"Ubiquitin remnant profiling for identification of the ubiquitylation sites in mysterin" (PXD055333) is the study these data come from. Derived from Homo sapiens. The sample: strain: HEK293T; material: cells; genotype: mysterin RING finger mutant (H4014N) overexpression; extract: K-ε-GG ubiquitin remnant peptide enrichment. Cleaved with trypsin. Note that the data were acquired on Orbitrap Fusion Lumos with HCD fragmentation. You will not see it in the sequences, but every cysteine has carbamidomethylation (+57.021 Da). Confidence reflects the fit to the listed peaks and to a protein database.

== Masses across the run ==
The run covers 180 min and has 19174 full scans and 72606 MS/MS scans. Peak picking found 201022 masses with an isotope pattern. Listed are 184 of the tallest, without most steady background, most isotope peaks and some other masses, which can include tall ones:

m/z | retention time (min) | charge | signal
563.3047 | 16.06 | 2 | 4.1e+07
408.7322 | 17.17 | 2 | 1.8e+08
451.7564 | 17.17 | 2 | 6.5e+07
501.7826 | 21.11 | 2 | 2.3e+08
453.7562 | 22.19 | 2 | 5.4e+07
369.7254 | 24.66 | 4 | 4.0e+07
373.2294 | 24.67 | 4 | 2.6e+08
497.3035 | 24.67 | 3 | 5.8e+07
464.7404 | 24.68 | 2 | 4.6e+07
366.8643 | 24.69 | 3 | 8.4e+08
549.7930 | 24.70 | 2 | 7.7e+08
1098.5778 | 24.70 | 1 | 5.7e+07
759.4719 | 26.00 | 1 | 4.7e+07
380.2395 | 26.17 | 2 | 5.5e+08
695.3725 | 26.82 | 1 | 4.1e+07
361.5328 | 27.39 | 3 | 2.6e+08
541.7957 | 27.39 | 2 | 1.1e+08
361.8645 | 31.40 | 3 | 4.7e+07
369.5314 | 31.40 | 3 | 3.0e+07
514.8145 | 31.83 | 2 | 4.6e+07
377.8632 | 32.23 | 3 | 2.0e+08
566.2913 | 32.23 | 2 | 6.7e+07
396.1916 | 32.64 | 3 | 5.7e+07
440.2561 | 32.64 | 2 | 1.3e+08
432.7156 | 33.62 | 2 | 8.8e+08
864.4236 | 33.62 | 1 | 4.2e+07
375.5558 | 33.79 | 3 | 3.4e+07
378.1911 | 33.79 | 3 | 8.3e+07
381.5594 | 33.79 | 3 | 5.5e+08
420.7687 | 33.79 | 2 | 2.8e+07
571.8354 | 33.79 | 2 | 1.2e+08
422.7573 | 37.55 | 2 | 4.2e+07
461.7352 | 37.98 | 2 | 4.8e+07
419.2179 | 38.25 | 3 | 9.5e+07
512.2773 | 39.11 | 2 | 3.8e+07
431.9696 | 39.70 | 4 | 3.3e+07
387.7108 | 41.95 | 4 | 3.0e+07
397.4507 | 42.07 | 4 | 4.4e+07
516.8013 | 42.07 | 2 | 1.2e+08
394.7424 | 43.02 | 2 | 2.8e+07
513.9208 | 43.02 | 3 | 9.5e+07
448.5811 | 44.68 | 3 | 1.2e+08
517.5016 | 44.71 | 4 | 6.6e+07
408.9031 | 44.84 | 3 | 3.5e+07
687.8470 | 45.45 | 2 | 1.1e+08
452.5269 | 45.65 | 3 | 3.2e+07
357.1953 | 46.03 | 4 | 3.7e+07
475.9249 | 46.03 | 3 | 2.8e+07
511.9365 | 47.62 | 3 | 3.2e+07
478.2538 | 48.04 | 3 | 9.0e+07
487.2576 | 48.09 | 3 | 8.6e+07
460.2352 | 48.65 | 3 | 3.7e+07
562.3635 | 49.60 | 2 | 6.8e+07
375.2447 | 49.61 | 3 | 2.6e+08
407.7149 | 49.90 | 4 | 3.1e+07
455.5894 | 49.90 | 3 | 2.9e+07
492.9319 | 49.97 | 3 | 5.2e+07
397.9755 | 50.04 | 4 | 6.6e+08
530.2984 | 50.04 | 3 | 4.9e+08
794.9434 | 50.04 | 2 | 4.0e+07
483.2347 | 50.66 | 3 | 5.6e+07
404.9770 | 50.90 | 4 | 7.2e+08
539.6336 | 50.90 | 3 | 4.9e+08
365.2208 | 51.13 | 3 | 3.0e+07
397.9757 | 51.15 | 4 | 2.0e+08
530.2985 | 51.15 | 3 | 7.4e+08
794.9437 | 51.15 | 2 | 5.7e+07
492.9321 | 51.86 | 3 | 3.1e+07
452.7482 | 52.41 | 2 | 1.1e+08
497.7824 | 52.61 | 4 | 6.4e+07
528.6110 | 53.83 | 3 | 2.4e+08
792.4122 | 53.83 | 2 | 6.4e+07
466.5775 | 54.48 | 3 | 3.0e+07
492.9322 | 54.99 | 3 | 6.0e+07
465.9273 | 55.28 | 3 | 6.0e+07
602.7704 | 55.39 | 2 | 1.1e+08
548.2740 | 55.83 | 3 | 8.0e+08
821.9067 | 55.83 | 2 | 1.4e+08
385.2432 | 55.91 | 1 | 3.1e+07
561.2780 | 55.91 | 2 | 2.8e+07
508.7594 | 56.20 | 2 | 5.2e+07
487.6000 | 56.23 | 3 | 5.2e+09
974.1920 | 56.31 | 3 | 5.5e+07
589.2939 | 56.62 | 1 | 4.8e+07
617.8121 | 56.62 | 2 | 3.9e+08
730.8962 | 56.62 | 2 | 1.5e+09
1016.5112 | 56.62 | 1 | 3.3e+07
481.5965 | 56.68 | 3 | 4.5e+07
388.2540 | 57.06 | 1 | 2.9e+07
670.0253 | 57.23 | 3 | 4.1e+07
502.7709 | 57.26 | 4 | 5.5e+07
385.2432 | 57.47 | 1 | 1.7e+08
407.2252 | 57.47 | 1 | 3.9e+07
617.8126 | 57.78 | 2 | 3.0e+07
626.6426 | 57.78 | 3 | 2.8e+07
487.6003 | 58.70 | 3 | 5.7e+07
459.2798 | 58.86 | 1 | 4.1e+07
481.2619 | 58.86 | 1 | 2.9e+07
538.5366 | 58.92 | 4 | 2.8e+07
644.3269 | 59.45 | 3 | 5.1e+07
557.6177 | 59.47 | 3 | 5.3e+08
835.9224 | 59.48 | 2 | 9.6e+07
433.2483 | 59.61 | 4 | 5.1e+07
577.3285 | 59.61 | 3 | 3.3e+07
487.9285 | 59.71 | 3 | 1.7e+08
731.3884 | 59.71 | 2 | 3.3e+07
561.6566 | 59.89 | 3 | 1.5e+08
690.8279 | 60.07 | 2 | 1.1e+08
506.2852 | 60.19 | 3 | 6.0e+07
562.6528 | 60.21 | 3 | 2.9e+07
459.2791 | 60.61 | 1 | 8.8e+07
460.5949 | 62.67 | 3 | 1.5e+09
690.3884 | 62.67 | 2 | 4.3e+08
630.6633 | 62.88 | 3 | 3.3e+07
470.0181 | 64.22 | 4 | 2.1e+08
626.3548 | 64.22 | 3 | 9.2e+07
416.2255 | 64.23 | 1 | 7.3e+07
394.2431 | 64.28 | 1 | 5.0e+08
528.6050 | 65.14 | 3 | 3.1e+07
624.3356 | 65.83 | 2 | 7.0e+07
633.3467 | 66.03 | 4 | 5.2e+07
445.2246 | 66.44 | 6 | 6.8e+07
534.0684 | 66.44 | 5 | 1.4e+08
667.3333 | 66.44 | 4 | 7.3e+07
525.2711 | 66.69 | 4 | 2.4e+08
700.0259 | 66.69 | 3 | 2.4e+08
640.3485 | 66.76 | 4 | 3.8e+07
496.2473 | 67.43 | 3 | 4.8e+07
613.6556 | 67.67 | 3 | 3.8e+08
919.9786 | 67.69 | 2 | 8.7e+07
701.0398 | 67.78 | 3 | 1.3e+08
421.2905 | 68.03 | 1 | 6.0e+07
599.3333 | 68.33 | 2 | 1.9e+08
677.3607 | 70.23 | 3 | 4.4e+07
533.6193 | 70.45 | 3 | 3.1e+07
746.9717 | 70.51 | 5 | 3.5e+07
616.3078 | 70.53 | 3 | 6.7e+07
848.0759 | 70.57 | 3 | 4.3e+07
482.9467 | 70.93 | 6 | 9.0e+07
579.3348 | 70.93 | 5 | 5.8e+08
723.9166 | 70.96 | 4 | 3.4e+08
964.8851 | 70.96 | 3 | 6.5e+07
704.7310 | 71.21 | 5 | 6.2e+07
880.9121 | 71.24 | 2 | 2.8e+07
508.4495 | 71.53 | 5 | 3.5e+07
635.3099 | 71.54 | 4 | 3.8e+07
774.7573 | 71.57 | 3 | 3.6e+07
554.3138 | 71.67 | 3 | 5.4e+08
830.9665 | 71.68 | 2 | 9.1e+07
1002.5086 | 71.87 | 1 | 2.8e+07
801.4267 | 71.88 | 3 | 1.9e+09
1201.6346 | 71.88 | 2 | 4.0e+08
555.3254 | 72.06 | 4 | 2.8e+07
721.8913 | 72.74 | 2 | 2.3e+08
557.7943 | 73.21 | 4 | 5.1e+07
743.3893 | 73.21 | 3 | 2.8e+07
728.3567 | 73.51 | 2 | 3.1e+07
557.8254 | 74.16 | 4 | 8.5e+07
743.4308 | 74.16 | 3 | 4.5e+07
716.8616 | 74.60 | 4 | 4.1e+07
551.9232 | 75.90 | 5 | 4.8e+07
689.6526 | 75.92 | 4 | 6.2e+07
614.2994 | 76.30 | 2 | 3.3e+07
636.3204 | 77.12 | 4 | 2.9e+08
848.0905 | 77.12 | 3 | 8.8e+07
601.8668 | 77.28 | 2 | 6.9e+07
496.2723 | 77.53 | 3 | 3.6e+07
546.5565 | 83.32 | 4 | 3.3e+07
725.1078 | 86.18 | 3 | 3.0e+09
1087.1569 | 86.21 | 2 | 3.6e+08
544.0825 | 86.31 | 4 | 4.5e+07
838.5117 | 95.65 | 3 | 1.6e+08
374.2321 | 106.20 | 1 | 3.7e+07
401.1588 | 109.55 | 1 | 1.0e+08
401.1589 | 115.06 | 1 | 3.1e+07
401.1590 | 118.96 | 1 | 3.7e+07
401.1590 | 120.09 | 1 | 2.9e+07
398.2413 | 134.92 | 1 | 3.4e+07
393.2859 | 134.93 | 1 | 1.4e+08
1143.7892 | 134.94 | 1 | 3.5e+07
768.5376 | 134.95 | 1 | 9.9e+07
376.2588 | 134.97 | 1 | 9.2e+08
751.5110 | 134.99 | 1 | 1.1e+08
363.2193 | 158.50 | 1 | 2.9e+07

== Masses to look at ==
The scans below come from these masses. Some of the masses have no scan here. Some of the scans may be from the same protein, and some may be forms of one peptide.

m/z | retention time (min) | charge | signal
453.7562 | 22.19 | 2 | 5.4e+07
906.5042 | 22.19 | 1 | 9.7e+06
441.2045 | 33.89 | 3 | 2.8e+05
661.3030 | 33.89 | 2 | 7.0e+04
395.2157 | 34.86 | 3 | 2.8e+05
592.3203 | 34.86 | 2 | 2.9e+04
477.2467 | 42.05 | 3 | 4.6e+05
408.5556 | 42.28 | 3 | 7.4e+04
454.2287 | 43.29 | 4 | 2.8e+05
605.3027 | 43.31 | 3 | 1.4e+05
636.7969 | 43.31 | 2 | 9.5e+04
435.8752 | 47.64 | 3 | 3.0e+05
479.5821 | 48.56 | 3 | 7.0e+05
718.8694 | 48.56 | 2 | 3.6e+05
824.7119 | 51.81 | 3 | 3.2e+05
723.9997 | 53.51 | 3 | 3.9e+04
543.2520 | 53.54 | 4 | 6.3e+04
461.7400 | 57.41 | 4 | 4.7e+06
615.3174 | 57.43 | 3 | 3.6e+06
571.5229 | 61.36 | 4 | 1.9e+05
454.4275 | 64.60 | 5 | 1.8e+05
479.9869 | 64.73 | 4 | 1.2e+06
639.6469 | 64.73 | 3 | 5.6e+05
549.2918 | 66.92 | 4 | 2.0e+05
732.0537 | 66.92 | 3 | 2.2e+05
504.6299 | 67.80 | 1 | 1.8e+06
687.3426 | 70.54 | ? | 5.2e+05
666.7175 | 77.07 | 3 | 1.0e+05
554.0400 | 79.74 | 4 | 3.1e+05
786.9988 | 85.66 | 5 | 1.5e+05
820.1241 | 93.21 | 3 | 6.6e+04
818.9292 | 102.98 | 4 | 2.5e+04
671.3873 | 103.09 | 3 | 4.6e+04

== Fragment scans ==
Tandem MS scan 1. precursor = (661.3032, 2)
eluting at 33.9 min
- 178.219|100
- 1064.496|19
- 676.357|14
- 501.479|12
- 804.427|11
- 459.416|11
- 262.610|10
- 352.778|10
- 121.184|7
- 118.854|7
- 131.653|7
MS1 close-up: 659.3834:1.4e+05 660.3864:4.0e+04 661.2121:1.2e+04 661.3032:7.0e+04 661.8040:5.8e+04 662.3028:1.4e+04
Leading candidate: EQMEQMK[GG]QR (90%)
Source protein: Protein FAM50A (FAM50A, Q14320)
Labelled peaks: 676.357 [y4], 804.427 [y5], 1064.496 [y7]

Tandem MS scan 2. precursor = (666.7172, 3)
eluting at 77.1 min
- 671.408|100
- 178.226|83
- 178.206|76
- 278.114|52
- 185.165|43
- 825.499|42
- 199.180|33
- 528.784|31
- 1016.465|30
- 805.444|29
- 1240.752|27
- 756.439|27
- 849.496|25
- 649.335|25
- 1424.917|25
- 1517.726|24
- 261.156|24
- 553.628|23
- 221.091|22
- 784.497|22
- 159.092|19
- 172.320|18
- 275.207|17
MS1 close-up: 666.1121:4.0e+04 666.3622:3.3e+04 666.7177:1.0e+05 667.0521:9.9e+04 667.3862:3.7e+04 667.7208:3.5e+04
Leading candidate: YGGAPQALTLK[GG]LPVTINK (90%)
Source protein: AP-2 complex subunit alpha-1 (AP2A1, O95782)
Labelled peaks: 221.091 [b2], 261.156 [y2], 278.114 [b3], 671.408 [y6], 784.497 [y7], 825.499 [y14^2+], 1240.752 [y10]

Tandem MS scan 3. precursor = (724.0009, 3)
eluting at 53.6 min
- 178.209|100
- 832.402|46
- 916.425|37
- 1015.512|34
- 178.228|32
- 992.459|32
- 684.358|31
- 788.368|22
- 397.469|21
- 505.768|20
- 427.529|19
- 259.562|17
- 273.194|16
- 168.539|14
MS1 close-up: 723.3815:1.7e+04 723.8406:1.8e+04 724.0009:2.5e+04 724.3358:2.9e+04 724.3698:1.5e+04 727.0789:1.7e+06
Leading candidate: FVFHQEQVYCPDCAK[GG]K (85%)
Source protein: Isoform 1 of Four and a half LIM domains protein 1 (FHL1, Q13642-1) (or a close relative)
Labelled peaks: 788.368 [b6], 832.402 [y6], 916.425 [b7], 1015.512 [b8]

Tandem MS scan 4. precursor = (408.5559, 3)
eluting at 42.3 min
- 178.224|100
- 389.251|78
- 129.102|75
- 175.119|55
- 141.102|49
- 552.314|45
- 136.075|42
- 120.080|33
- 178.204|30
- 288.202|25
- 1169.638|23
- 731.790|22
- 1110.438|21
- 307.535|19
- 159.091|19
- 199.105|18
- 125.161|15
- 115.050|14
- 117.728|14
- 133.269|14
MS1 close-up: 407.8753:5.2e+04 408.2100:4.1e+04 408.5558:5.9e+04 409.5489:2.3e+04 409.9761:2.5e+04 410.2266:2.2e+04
Leading candidate: KWDK[GG]YTIR (95%)
Source protein: Protein FAM50A (FAM50A, Q14320) (or a close relative)
Labelled peaks: 136.075 [imm. Y], 159.091 [imm. W], 175.119 [y1], 288.202 [y2], 389.251 [y3], 552.314 [y4]

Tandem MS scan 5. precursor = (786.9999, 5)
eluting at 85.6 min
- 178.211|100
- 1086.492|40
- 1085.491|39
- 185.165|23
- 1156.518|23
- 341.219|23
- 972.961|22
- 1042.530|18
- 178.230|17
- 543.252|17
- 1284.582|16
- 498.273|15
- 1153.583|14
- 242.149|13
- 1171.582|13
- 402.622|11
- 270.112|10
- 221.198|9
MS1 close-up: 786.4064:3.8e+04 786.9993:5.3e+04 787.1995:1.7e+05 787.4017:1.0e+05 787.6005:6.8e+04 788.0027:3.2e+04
Leading candidate: VLQIVTNRDDVQGYAAK[GG]TVFEALQAPACHENMVK at M+1 (60%)
Source protein: AP-2 complex subunit alpha-1 (AP2A1, O95782), if the peptide is right
Labelled peaks: 185.165 [a2], 341.219 [b3], 543.252 [y9^2+], 972.961 [y17^2+], 1085.491 [y9], 1086.492 [y9 iso1], 1156.518 [y10], 1284.582 [y11]

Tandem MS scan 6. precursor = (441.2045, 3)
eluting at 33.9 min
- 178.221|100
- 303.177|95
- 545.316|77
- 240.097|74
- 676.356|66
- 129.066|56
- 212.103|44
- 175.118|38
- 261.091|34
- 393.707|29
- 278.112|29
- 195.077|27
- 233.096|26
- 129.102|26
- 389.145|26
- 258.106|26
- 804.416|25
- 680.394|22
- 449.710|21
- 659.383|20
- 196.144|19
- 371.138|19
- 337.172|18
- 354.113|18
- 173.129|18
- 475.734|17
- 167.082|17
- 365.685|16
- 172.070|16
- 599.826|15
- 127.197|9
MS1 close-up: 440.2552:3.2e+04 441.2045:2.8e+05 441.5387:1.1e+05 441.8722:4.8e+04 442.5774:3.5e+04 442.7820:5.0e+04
Leading candidate: EQMEQMK[GG]QR (99%)
Source protein: Protein FAM50A (FAM50A, Q14320)
Labelled peaks: 175.118 [y1], 233.096 [int(ME-CO)], 240.097 [b2-H2O], 258.106 [b2], 261.091 [int(ME)], 303.177 [y2], 371.138 [b3-H2O], 389.145 [b3], 545.316 [y3], 676.356 [y4], 804.416 [y5]

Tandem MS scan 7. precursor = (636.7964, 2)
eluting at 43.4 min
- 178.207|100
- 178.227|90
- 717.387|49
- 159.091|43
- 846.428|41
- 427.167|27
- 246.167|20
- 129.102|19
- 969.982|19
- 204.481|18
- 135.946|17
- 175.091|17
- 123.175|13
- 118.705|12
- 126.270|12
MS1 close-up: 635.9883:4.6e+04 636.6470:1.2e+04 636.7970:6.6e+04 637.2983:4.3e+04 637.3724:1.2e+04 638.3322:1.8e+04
Leading candidate: [Gln->pyro-Glu]-QEWEAK[GG]QEK (85%)
Source protein: Protein FAM50A (FAM50A, Q14320)
Labelled peaks: 129.102 [y1-H2O], 159.091 [imm. W], 427.167 [b3], 717.387 [y5], 846.428 [y6]

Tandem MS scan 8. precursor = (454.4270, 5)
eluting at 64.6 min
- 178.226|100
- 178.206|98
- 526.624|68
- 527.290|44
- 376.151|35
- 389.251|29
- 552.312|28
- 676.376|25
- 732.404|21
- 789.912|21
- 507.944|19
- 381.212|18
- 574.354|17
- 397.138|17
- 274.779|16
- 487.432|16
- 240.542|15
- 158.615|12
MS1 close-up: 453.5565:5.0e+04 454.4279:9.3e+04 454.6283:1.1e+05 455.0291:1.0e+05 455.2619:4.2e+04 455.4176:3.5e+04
Leading candidate: WEPYDPEKKWDK[GG]YTIR (30%) or WEPYDPEK[GG]KWDKYTIR (30%) or WEPYDPEKK[GG]WDKYTIR (30%)
Source protein: Protein FAM50A (FAM50A, Q14320)
Labelled peaks for the first candidate: 376.151 [int(PYD)], 389.251 [y3], 526.624 [y11^3+], 552.312 [y4], 676.376 [y9^2+]

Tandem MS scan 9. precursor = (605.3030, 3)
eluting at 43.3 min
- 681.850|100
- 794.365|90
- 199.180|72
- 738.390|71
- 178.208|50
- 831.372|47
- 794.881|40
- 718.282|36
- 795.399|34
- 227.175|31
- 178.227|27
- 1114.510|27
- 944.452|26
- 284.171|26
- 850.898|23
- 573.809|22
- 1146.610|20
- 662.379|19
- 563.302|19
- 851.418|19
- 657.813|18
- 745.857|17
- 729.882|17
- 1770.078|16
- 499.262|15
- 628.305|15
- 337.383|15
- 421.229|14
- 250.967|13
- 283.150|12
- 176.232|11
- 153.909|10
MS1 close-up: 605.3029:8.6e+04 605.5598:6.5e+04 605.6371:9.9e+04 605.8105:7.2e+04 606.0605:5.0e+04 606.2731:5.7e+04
Leading candidate: LLSDATVEK[GG]DESHAGK (90%)
Source protein: Protein FAM50A (FAM50A, Q14320)
Labelled peaks: 199.180 [a2], 227.175 [b2], 499.262 [y5], 628.305 [y6], 657.813 [y11^2+], 794.365 [y14^2+], 850.898 [y15^2+], 1114.510 [y9]

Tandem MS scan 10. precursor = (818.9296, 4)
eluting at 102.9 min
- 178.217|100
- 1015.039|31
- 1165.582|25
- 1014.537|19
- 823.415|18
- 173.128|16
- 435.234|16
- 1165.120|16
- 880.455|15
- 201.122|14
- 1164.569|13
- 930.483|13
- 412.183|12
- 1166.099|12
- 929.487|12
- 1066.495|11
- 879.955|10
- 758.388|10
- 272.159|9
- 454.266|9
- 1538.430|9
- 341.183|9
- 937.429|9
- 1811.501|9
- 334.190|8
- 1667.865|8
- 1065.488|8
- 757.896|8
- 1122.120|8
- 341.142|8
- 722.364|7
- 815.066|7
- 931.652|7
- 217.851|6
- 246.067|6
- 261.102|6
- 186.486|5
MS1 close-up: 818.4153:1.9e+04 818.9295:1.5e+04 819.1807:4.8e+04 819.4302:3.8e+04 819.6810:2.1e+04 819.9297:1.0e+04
Leading candidate: ETQAINSSLSTLGLVIMALSNK[GG]ESHVPYR (90%)
Source protein: Kinesin-like protein KIFC1 (KIFC1, Q9BW19)
Labelled peaks: 272.159 [int(TLG)], 334.190 [int(HVP)], 341.142 [b3-H2O], 412.183 [b4-H2O], 435.234 [y3], 722.364 [y11^2+], 757.896 [y12^2+], 758.388 [y6], 823.415 [y13^2+], 879.955 [y14^2+], 880.455 [y14^2+ iso1], 929.487 [y15^2+], 1014.537 [y17^2+], 1015.039 [y17^2+ iso1], 1165.120 [y20^2+]

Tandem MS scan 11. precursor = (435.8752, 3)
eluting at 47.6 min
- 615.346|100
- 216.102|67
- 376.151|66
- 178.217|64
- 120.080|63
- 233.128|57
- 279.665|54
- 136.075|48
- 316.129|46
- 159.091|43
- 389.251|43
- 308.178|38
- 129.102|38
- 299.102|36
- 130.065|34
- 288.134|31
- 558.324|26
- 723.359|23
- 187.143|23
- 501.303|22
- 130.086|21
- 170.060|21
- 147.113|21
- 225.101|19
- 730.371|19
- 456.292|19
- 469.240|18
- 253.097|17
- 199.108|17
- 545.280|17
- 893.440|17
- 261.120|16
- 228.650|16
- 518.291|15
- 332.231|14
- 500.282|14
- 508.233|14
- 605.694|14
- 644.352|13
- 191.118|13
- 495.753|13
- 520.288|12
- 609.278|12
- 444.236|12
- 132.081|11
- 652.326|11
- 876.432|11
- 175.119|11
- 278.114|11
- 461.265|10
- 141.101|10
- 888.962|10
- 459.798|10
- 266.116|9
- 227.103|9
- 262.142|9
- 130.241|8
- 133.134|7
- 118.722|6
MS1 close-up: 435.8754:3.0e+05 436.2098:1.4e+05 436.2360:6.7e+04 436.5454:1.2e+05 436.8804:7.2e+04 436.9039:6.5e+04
Leading candidate: WEPYDPEK[GG]K (99%)
Source protein: Protein FAM50A (FAM50A, Q14320)
Labelled peaks: 129.102 [y1-H2O], 130.086 [y1-NH3], 136.075 [imm. Y], 147.113 [y1], 159.091 [imm. W], 288.134 [a2], 308.178 [y4^2+], 316.129 [b2], 376.151 [int(PYD)], 389.251 [y2], 469.240 [int(PEK[GG])], 495.753 [y7^2+], 500.282 [y3-H2O], 518.291 [y3], 615.346 [y4], 730.371 [y5], 893.440 [y6]

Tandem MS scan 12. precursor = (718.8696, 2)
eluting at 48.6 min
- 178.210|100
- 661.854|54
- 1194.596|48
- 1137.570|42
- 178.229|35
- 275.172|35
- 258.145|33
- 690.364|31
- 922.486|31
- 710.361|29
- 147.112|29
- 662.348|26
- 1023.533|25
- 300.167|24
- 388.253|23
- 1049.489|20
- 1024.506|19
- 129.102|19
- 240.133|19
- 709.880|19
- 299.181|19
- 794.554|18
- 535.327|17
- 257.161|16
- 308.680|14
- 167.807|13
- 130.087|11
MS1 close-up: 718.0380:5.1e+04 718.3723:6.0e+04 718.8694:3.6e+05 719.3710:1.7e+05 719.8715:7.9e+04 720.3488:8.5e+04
Leading candidate: K[GG]GNTMQQFLQK (99%)
Source protein: Protein FAM50A (FAM50A, Q14320)
Labelled peaks: 129.102 [y1-H2O], 130.087 [y1-NH3], 147.112 [y1], 257.161 [y2-H2O], 258.145 [y2-NH3], 275.172 [y2], 300.167 [b2], 388.253 [y3], 535.327 [y4], 710.361 [parent-NH3^2+], 922.486 [y7], 1023.533 [y8], 1049.489 [b8], 1137.570 [y9], 1194.596 [y10]

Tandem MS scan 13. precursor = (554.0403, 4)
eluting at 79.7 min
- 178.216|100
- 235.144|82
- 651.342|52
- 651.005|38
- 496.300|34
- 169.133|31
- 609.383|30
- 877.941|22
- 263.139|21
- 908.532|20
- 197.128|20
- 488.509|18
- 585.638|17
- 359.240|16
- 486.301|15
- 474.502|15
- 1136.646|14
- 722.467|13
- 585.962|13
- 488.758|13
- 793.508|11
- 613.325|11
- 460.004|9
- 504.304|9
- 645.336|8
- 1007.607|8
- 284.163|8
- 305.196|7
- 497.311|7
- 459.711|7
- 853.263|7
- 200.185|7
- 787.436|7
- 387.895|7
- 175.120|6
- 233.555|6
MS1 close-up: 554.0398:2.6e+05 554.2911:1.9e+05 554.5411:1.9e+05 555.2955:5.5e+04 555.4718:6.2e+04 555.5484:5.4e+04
Leading candidate: YVPVSCEK[GG]EVDALLHLAR (99%)
Source protein: Kinesin-like protein KIFC1 (KIFC1, Q9BW19)
Labelled peaks: 169.133 [int(VP-CO)], 175.120 [y1], 197.128 [int(VP)], 235.144 [a2], 263.139 [b2], 284.163 [int(PVS)], 305.196 [y5^2+], 359.240 [y3], 488.509 [y16^4+], 488.758 [y16^4+ iso1], 496.300 [y4], 504.304 [y9^2+], 585.638 [y14^3+], 609.383 [y5], 651.005 [y16^3+], 651.342 [y16^3+ iso1], 722.467 [y6], 793.508 [y7], 877.941 [y14^2+], 908.532 [y8], 1007.607 [y9], 1136.646 [y10]

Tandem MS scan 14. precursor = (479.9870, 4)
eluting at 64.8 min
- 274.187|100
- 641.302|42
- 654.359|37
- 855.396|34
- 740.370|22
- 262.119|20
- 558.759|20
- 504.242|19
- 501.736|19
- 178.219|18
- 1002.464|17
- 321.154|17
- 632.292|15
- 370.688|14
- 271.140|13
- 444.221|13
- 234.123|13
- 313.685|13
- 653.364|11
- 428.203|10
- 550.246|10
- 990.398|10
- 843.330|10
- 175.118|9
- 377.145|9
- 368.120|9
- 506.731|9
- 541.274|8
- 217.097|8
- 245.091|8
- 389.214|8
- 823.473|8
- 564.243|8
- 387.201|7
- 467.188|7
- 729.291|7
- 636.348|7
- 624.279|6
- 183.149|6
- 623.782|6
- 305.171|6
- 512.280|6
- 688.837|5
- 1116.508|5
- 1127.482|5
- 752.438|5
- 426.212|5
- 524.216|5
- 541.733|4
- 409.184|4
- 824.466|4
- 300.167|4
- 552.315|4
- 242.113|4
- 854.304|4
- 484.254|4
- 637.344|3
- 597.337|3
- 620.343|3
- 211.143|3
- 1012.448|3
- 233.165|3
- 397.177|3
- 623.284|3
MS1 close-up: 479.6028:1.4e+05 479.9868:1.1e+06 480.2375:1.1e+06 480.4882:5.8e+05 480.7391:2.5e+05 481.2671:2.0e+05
Leading candidate: GK[GG]SGPLFNFDVHDDVR (99%)
Source protein: Protein FAM50A (FAM50A, Q14320)
Labelled peaks: 175.118 [y1], 183.149 [int(PL-CO)], 211.143 [int(PL)], 234.123 [int(FN-CO)], 242.113 [int(SGP)], 262.119 [int(FN)], 271.140 [b5^2+], 274.187 [y2], 300.167 [b2], 321.154 [y5^2+], 368.120 [int(HDD)], 370.688 [y6^2+], 377.145 [int(NFD)], 387.201 [b3], 389.214 [y3], 426.212 [b4-H2O], 428.203 [y7^2+], 444.221 [b4], 467.188 [int(DVHD)], 484.254 [int(K[GG]SGP)], 501.736 [y8^2+], 504.242 [y4], 524.216 [int(FNFD)], 541.274 [b5], 550.246 [y9-NH3^2+], 558.759 [y9^2+], 623.782 [y10-NH3^2+], 624.279 [y5-NH3], 632.292 [y10^2+], 636.348 [b6-H2O], 641.302 [y5], 654.359 [b6], 688.837 [y11^2+], 740.370 [y6], 855.396 [y7], 1002.464 [y8], 1116.508 [y9]

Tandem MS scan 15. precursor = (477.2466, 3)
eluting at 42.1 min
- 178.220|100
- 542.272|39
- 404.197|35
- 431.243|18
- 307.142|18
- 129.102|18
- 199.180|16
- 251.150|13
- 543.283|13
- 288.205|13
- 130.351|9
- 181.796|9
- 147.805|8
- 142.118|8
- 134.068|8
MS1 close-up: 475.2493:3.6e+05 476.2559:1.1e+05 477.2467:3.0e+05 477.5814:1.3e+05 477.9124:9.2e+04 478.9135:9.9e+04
Leading candidate: HLYQIEK[GG]PCK (90%)
Source protein: Phosphatidylinositol 4-phosphate 3-kinase C2 domain-containing subunit alpha (PIK3C2A, O00443)
Labelled peaks: 129.102 [y1-H2O], 251.150 [b2], 307.142 [y2], 404.197 [y3], 542.272 [b4]

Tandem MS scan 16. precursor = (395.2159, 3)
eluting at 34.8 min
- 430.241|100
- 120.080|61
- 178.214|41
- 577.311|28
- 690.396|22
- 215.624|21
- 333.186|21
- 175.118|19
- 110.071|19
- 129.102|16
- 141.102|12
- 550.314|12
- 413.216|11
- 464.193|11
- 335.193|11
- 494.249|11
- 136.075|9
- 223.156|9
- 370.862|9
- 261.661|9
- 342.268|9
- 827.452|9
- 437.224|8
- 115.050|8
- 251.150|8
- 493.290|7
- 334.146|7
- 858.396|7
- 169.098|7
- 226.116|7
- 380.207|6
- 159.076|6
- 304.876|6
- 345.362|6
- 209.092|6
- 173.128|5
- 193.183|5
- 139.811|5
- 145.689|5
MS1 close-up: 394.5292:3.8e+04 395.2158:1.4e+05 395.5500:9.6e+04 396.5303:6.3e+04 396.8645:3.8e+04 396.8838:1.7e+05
Leading candidate: NK[GG]HIFPASR (99%)
Source protein: Protein FAM50A (FAM50A, Q14320) (or a close relative)
Labelled peaks: 110.071 [imm. H], 120.080 [imm. F], 141.102 [int(PA-CO)], 159.076 [int(AS)], 169.098 [int(PA)], 175.118 [y1], 215.624 [y4^2+], 223.156 [int(HI-CO)], 251.150 [int(HI)], 333.186 [y3], 380.207 [int(K[GG]H)], 413.216 [y4-NH3], 430.241 [y4], 493.290 [int(K[GG]HI)], 494.249 [b3], 577.311 [y5], 690.396 [y6], 827.452 [y7]

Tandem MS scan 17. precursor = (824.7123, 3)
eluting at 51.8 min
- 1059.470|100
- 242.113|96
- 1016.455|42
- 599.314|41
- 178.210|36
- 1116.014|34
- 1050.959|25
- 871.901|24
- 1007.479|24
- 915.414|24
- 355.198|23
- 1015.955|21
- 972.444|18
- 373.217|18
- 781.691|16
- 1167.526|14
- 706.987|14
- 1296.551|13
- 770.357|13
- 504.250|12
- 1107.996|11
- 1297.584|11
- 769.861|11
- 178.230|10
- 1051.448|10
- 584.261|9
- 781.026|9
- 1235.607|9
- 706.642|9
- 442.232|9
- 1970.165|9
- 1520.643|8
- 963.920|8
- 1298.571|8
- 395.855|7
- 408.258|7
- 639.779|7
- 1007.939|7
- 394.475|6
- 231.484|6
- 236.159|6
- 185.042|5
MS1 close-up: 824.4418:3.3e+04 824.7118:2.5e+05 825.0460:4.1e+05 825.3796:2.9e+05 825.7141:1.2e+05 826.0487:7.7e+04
Leading candidate: [Acetyl]-AQISSNSGFK[GG]ECPSSHPEPTR (99%)
Source protein: Phosphatidylinositol 4-phosphate 3-kinase C2 domain-containing subunit alpha (PIK3C2A, O00443)
Labelled peaks: 242.113 [b2], 355.198 [b3], 373.217 [y3], 442.232 [b4], 504.250 [y9^2+], 584.261 [y10^2+], 599.314 [y5], 639.779 [y11-H2O^2+], 769.861 [y12^2+], 770.357 [y12^2+ iso1], 871.901 [y14^2+], 915.414 [y15^2+], 963.920 [y16-NH3^2+], 972.444 [y16^2+], 1007.479 [y9], 1015.955 [y17^2+], 1016.455 [y17^2+ iso1], 1050.959 [y18-NH3^2+], 1059.470 [y18^2+], 1116.014 [y19^2+], 1167.526 [y10], 1296.551 [y11]

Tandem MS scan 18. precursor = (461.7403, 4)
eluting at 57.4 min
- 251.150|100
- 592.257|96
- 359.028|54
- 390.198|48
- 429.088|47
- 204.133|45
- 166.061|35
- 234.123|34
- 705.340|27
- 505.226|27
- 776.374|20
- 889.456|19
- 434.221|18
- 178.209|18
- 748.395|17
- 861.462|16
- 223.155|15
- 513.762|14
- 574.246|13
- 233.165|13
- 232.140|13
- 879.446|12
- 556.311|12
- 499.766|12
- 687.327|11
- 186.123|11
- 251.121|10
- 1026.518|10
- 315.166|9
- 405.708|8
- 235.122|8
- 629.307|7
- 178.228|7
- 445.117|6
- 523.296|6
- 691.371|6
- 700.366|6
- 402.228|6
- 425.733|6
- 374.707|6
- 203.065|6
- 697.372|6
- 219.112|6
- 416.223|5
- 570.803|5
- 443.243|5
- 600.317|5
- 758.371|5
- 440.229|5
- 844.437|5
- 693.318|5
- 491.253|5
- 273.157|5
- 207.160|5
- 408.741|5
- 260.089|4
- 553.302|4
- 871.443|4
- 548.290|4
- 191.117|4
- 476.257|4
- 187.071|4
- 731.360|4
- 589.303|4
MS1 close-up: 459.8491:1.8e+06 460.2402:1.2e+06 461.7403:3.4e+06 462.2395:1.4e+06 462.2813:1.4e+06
Leading candidate: IHPTGK[GG]MFILSDGEGK (99%)
Source protein: Replication protein A 14 kDa subunit (RPA3, P35244)
Labelled peaks: 186.123 [y2-H2O], 187.071 [int(GE)], 203.065 [int(SD)], 204.133 [y2], 223.155 [a2], 251.150 [b2], 260.089 [int(SDG)], 315.166 [y3-H2O], 374.707 [b6^2+], 390.198 [y4], 440.229 [b7^2+], 505.226 [y5], 513.762 [b8^2+], 574.246 [y6-H2O], 592.257 [y6], 629.307 [int(PTGK[GG]M)], 687.327 [y7-H2O], 705.340 [y7], 776.374 [int(PTGK[GG]MF)], 879.446 [b7], 1026.518 [b8]

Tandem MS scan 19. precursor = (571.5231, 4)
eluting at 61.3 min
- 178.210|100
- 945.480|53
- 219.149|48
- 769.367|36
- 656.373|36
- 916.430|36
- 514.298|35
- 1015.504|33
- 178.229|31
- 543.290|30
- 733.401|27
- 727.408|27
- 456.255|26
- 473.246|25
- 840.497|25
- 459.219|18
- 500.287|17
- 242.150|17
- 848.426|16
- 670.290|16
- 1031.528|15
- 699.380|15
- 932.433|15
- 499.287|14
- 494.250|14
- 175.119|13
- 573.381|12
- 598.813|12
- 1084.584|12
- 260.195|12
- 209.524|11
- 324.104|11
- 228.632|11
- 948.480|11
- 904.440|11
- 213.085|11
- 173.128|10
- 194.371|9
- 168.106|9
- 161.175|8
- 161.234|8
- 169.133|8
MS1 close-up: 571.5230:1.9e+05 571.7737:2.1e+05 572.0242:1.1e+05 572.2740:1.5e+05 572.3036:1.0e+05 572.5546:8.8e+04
Relative to scan 3, the neutral mass is about 113.08 Da heavier. The peaks in common include that scan's b7 and b8. Shifted by that mass: that scan's y6 to 945.480 (y7 here).
Leading candidate: FVFHQEQVYCPDCAK[GG]KL (80%) or FVFHQEQVYCPDCAKK[GG]L (10%)
Source protein: Isoform 1 of Four and a half LIM domains protein 1 (FHL1, Q13642-1) (or a close relative)
Labelled peaks for the first candidate: 219.149 [a2], 260.195 [y2], 473.246 [y7^2+], 573.381 [y4], 733.401 [y5], 848.426 [y6], 916.430 [b7], 945.480 [y7], 1015.504 [b8]

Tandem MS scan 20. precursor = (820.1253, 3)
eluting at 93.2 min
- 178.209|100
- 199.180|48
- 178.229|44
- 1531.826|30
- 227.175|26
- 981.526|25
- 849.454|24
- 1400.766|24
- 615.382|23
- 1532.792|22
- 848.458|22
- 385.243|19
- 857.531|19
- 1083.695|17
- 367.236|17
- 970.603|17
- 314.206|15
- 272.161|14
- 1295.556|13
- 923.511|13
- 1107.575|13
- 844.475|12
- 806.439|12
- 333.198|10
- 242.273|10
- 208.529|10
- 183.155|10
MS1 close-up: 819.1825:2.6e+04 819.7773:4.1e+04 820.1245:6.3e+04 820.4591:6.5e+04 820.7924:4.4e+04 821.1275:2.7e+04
Leading candidate: LLSAIGTSAIMDSDLLK[GG]LNQLK (90%)
Source protein: Histone-lysine N-methyltransferase SETD1A (SETD1A, O15047)
Labelled peaks: 199.180 [a2], 227.175 [b2], 272.161 [int(LSA)], 314.206 [b3], 367.236 [b4-H2O], 385.243 [b4], 615.382 [y5], 849.454 [y14-H2O^2+], 970.603 [y7], 1083.695 [y8], 1400.766 [y11], 1531.826 [y12]

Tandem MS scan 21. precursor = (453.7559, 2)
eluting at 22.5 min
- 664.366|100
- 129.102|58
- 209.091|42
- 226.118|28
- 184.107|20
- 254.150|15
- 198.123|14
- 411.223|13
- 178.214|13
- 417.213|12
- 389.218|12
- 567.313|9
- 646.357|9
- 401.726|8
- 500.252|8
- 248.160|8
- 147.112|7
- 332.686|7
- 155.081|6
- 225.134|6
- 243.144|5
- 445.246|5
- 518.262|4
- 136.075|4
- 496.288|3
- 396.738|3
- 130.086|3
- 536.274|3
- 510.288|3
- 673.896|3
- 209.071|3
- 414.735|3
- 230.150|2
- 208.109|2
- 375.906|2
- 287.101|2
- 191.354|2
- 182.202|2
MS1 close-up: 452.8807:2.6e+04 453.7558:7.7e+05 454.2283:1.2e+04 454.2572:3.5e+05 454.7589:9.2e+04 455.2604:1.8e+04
Leading candidate: NKPGVYTK (90%)
Source protein: Serine protease 1 (PRSS1, P00760, Bos taurus) (or a close relative), a common contaminant
Labelled peaks: 129.102 [y1-H2O], 130.086 [y1-NH3], 136.075 [imm. Y], 147.112 [y1], 155.081 [int(PG)], 225.134 [b2-H2O], 226.118 [b2-NH3], 230.150 [y2-H2O], 243.144 [b2], 248.160 [y2], 254.150 [int(PGV)], 332.686 [y6^2+], 396.738 [y7^2+], 411.223 [y3], 417.213 [int(PGVY)], 445.246 [parent-NH3^2+], 496.288 [b5], 510.288 [y4], 518.262 [int(PGVYT)], 567.313 [y5], 646.357 [y6-H2O], 664.366 [y6]

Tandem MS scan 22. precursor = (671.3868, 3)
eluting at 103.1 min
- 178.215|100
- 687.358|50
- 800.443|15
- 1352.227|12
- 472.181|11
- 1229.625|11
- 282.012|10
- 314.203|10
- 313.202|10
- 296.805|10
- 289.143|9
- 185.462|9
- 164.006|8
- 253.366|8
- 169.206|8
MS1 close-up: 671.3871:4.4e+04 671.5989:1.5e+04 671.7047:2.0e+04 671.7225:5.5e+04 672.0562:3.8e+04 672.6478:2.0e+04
Leading candidate: LSIIFPLWK[GG]LPGFPNR (60%)
Source protein: Phosphatidylinositol 4-phosphate 3-kinase C2 domain-containing subunit alpha (PIK3C2A, O00443), if the peptide is right
Labelled peaks: 314.203 [b3], 687.358 [y6], 800.443 [y7]

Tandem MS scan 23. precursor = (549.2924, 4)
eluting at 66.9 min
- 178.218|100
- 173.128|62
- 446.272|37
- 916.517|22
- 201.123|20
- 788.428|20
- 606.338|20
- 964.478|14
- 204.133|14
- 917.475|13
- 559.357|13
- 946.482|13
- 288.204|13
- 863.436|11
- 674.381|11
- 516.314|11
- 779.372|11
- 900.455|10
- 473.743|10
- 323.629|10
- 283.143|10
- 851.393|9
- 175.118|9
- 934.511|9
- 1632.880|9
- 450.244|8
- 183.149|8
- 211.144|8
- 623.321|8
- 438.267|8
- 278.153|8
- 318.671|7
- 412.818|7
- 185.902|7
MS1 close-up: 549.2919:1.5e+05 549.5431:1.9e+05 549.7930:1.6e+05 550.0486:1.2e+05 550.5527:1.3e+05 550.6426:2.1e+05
Leading candidate: SIIQQHNLETLENDIK[GG]GK (90%)
Source protein: Phosphatidylinositol 4-phosphate 3-kinase C2 domain-containing subunit alpha (PIK3C2A, O00443)
Labelled peaks: 173.128 [a2], 201.123 [b2], 204.133 [y2], 446.272 [y3], 559.357 [y4], 674.381 [y5], 788.428 [y6], 900.455 [y7-NH3], 916.517 [b8-H2O], 917.475 [y7], 934.511 [b8]

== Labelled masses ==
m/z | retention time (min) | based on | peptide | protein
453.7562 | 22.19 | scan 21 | NKPGVYTK | PRSS1 of Bos taurus (or a close relative), a contaminant
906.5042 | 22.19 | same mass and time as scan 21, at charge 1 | NKPGVYTK | PRSS1 of Bos taurus (or a close relative), a contaminant
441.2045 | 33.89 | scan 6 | EQMEQMK[GG]QR | FAM50A
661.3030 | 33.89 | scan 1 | EQMEQMK[GG]QR | FAM50A
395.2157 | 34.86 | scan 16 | NK[GG]HIFPASR | FAM50A (or a close relative)
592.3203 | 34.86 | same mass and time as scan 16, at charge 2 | NK[GG]HIFPASR | FAM50A (or a close relative)
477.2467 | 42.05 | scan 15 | HLYQIEK[GG]PCK | PIK3C2A
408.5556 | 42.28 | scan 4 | KWDK[GG]YTIR | FAM50A (or a close relative)
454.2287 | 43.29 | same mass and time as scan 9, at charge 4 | LLSDATVEK[GG]DESHAGK | FAM50A
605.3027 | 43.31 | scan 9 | LLSDATVEK[GG]DESHAGK | FAM50A
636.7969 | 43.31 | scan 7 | [Gln->pyro-Glu]-QEWEAK[GG]QEK | FAM50A
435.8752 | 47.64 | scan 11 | WEPYDPEK[GG]K | FAM50A
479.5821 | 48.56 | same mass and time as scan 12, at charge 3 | K[GG]GNTMQQFLQK | FAM50A
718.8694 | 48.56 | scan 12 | K[GG]GNTMQQFLQK | FAM50A
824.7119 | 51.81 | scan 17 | [Acetyl]-AQISSNSGFK[GG]ECPSSHPEPTR | PIK3C2A
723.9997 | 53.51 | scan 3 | FVFHQEQVYCPDCAK[GG]K | FHL1 (or a close relative)
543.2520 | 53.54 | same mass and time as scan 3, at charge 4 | FVFHQEQVYCPDCAK[GG]K | FHL1 (or a close relative)
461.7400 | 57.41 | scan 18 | IHPTGK[GG]MFILSDGEGK | RPA3
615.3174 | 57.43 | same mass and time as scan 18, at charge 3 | IHPTGK[GG]MFILSDGEGK | RPA3
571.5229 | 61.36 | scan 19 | FVFHQEQVYCPDCAK[GG]KL (site uncertain) | FHL1 (or a close relative)
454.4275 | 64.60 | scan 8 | WEPYDPEKKWDK[GG]YTIR (site uncertain) | FAM50A
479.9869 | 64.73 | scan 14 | GK[GG]SGPLFNFDVHDDVR | FAM50A
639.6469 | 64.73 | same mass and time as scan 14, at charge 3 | GK[GG]SGPLFNFDVHDDVR | FAM50A
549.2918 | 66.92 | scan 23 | SIIQQHNLETLENDIK[GG]GK | PIK3C2A
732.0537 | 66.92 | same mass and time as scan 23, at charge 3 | SIIQQHNLETLENDIK[GG]GK | PIK3C2A
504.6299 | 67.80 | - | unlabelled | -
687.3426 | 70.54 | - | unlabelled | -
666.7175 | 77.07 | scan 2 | YGGAPQALTLK[GG]LPVTINK | AP2A1
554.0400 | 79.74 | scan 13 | YVPVSCEK[GG]EVDALLHLAR | KIFC1
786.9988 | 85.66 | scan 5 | VLQIVTNRDDVQGYAAK[GG]TVFEALQAPACHENMVK at M+1 (uncertain) | AP2A1, if the peptide is right
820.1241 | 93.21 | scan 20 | LLSAIGTSAIMDSDLLK[GG]LNQLK | SETD1A
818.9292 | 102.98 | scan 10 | ETQAINSSLSTLGLVIMALSNK[GG]ESHVPYR | KIFC1
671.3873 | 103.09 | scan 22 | LSIIFPLWK[GG]LPGFPNR (uncertain) | PIK3C2A, if the peptide is right

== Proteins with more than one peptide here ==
- Scans 1, 4, 6, 7, 8, 9, 11, 12, 14 and 16: 9 peptides of Protein FAM50A (FAM50A, Q14320). These scans cover residues 26-34, 185-193, 219-229, 274-305 and 315-339 of its 339 residues. 2 of the peptides could also come from a close relative.
- Scans 3 and 19: 2 peptides of Isoform 1 of Four and a half LIM domains protein 1 (FHL1, Q13642-1). These scans cover residues 264-280 of its 280 residues. Each could also come from a close relative.
- Scans 10 and 13: 2 peptides of Kinesin-like protein KIFC1 (KIFC1, Q9BW19). These scans cover residues 504-521 and 588-616 of its 673 residues.
- Scans 15, 17 and 23: 3 peptides of Phosphatidylinositol 4-phosphate 3-kinase C2 domain-containing subunit alpha (PIK3C2A, O00443). These scans cover residues 2-22, 533-542 and 857-874 of its 1686 residues. Scan 22 may belong here too.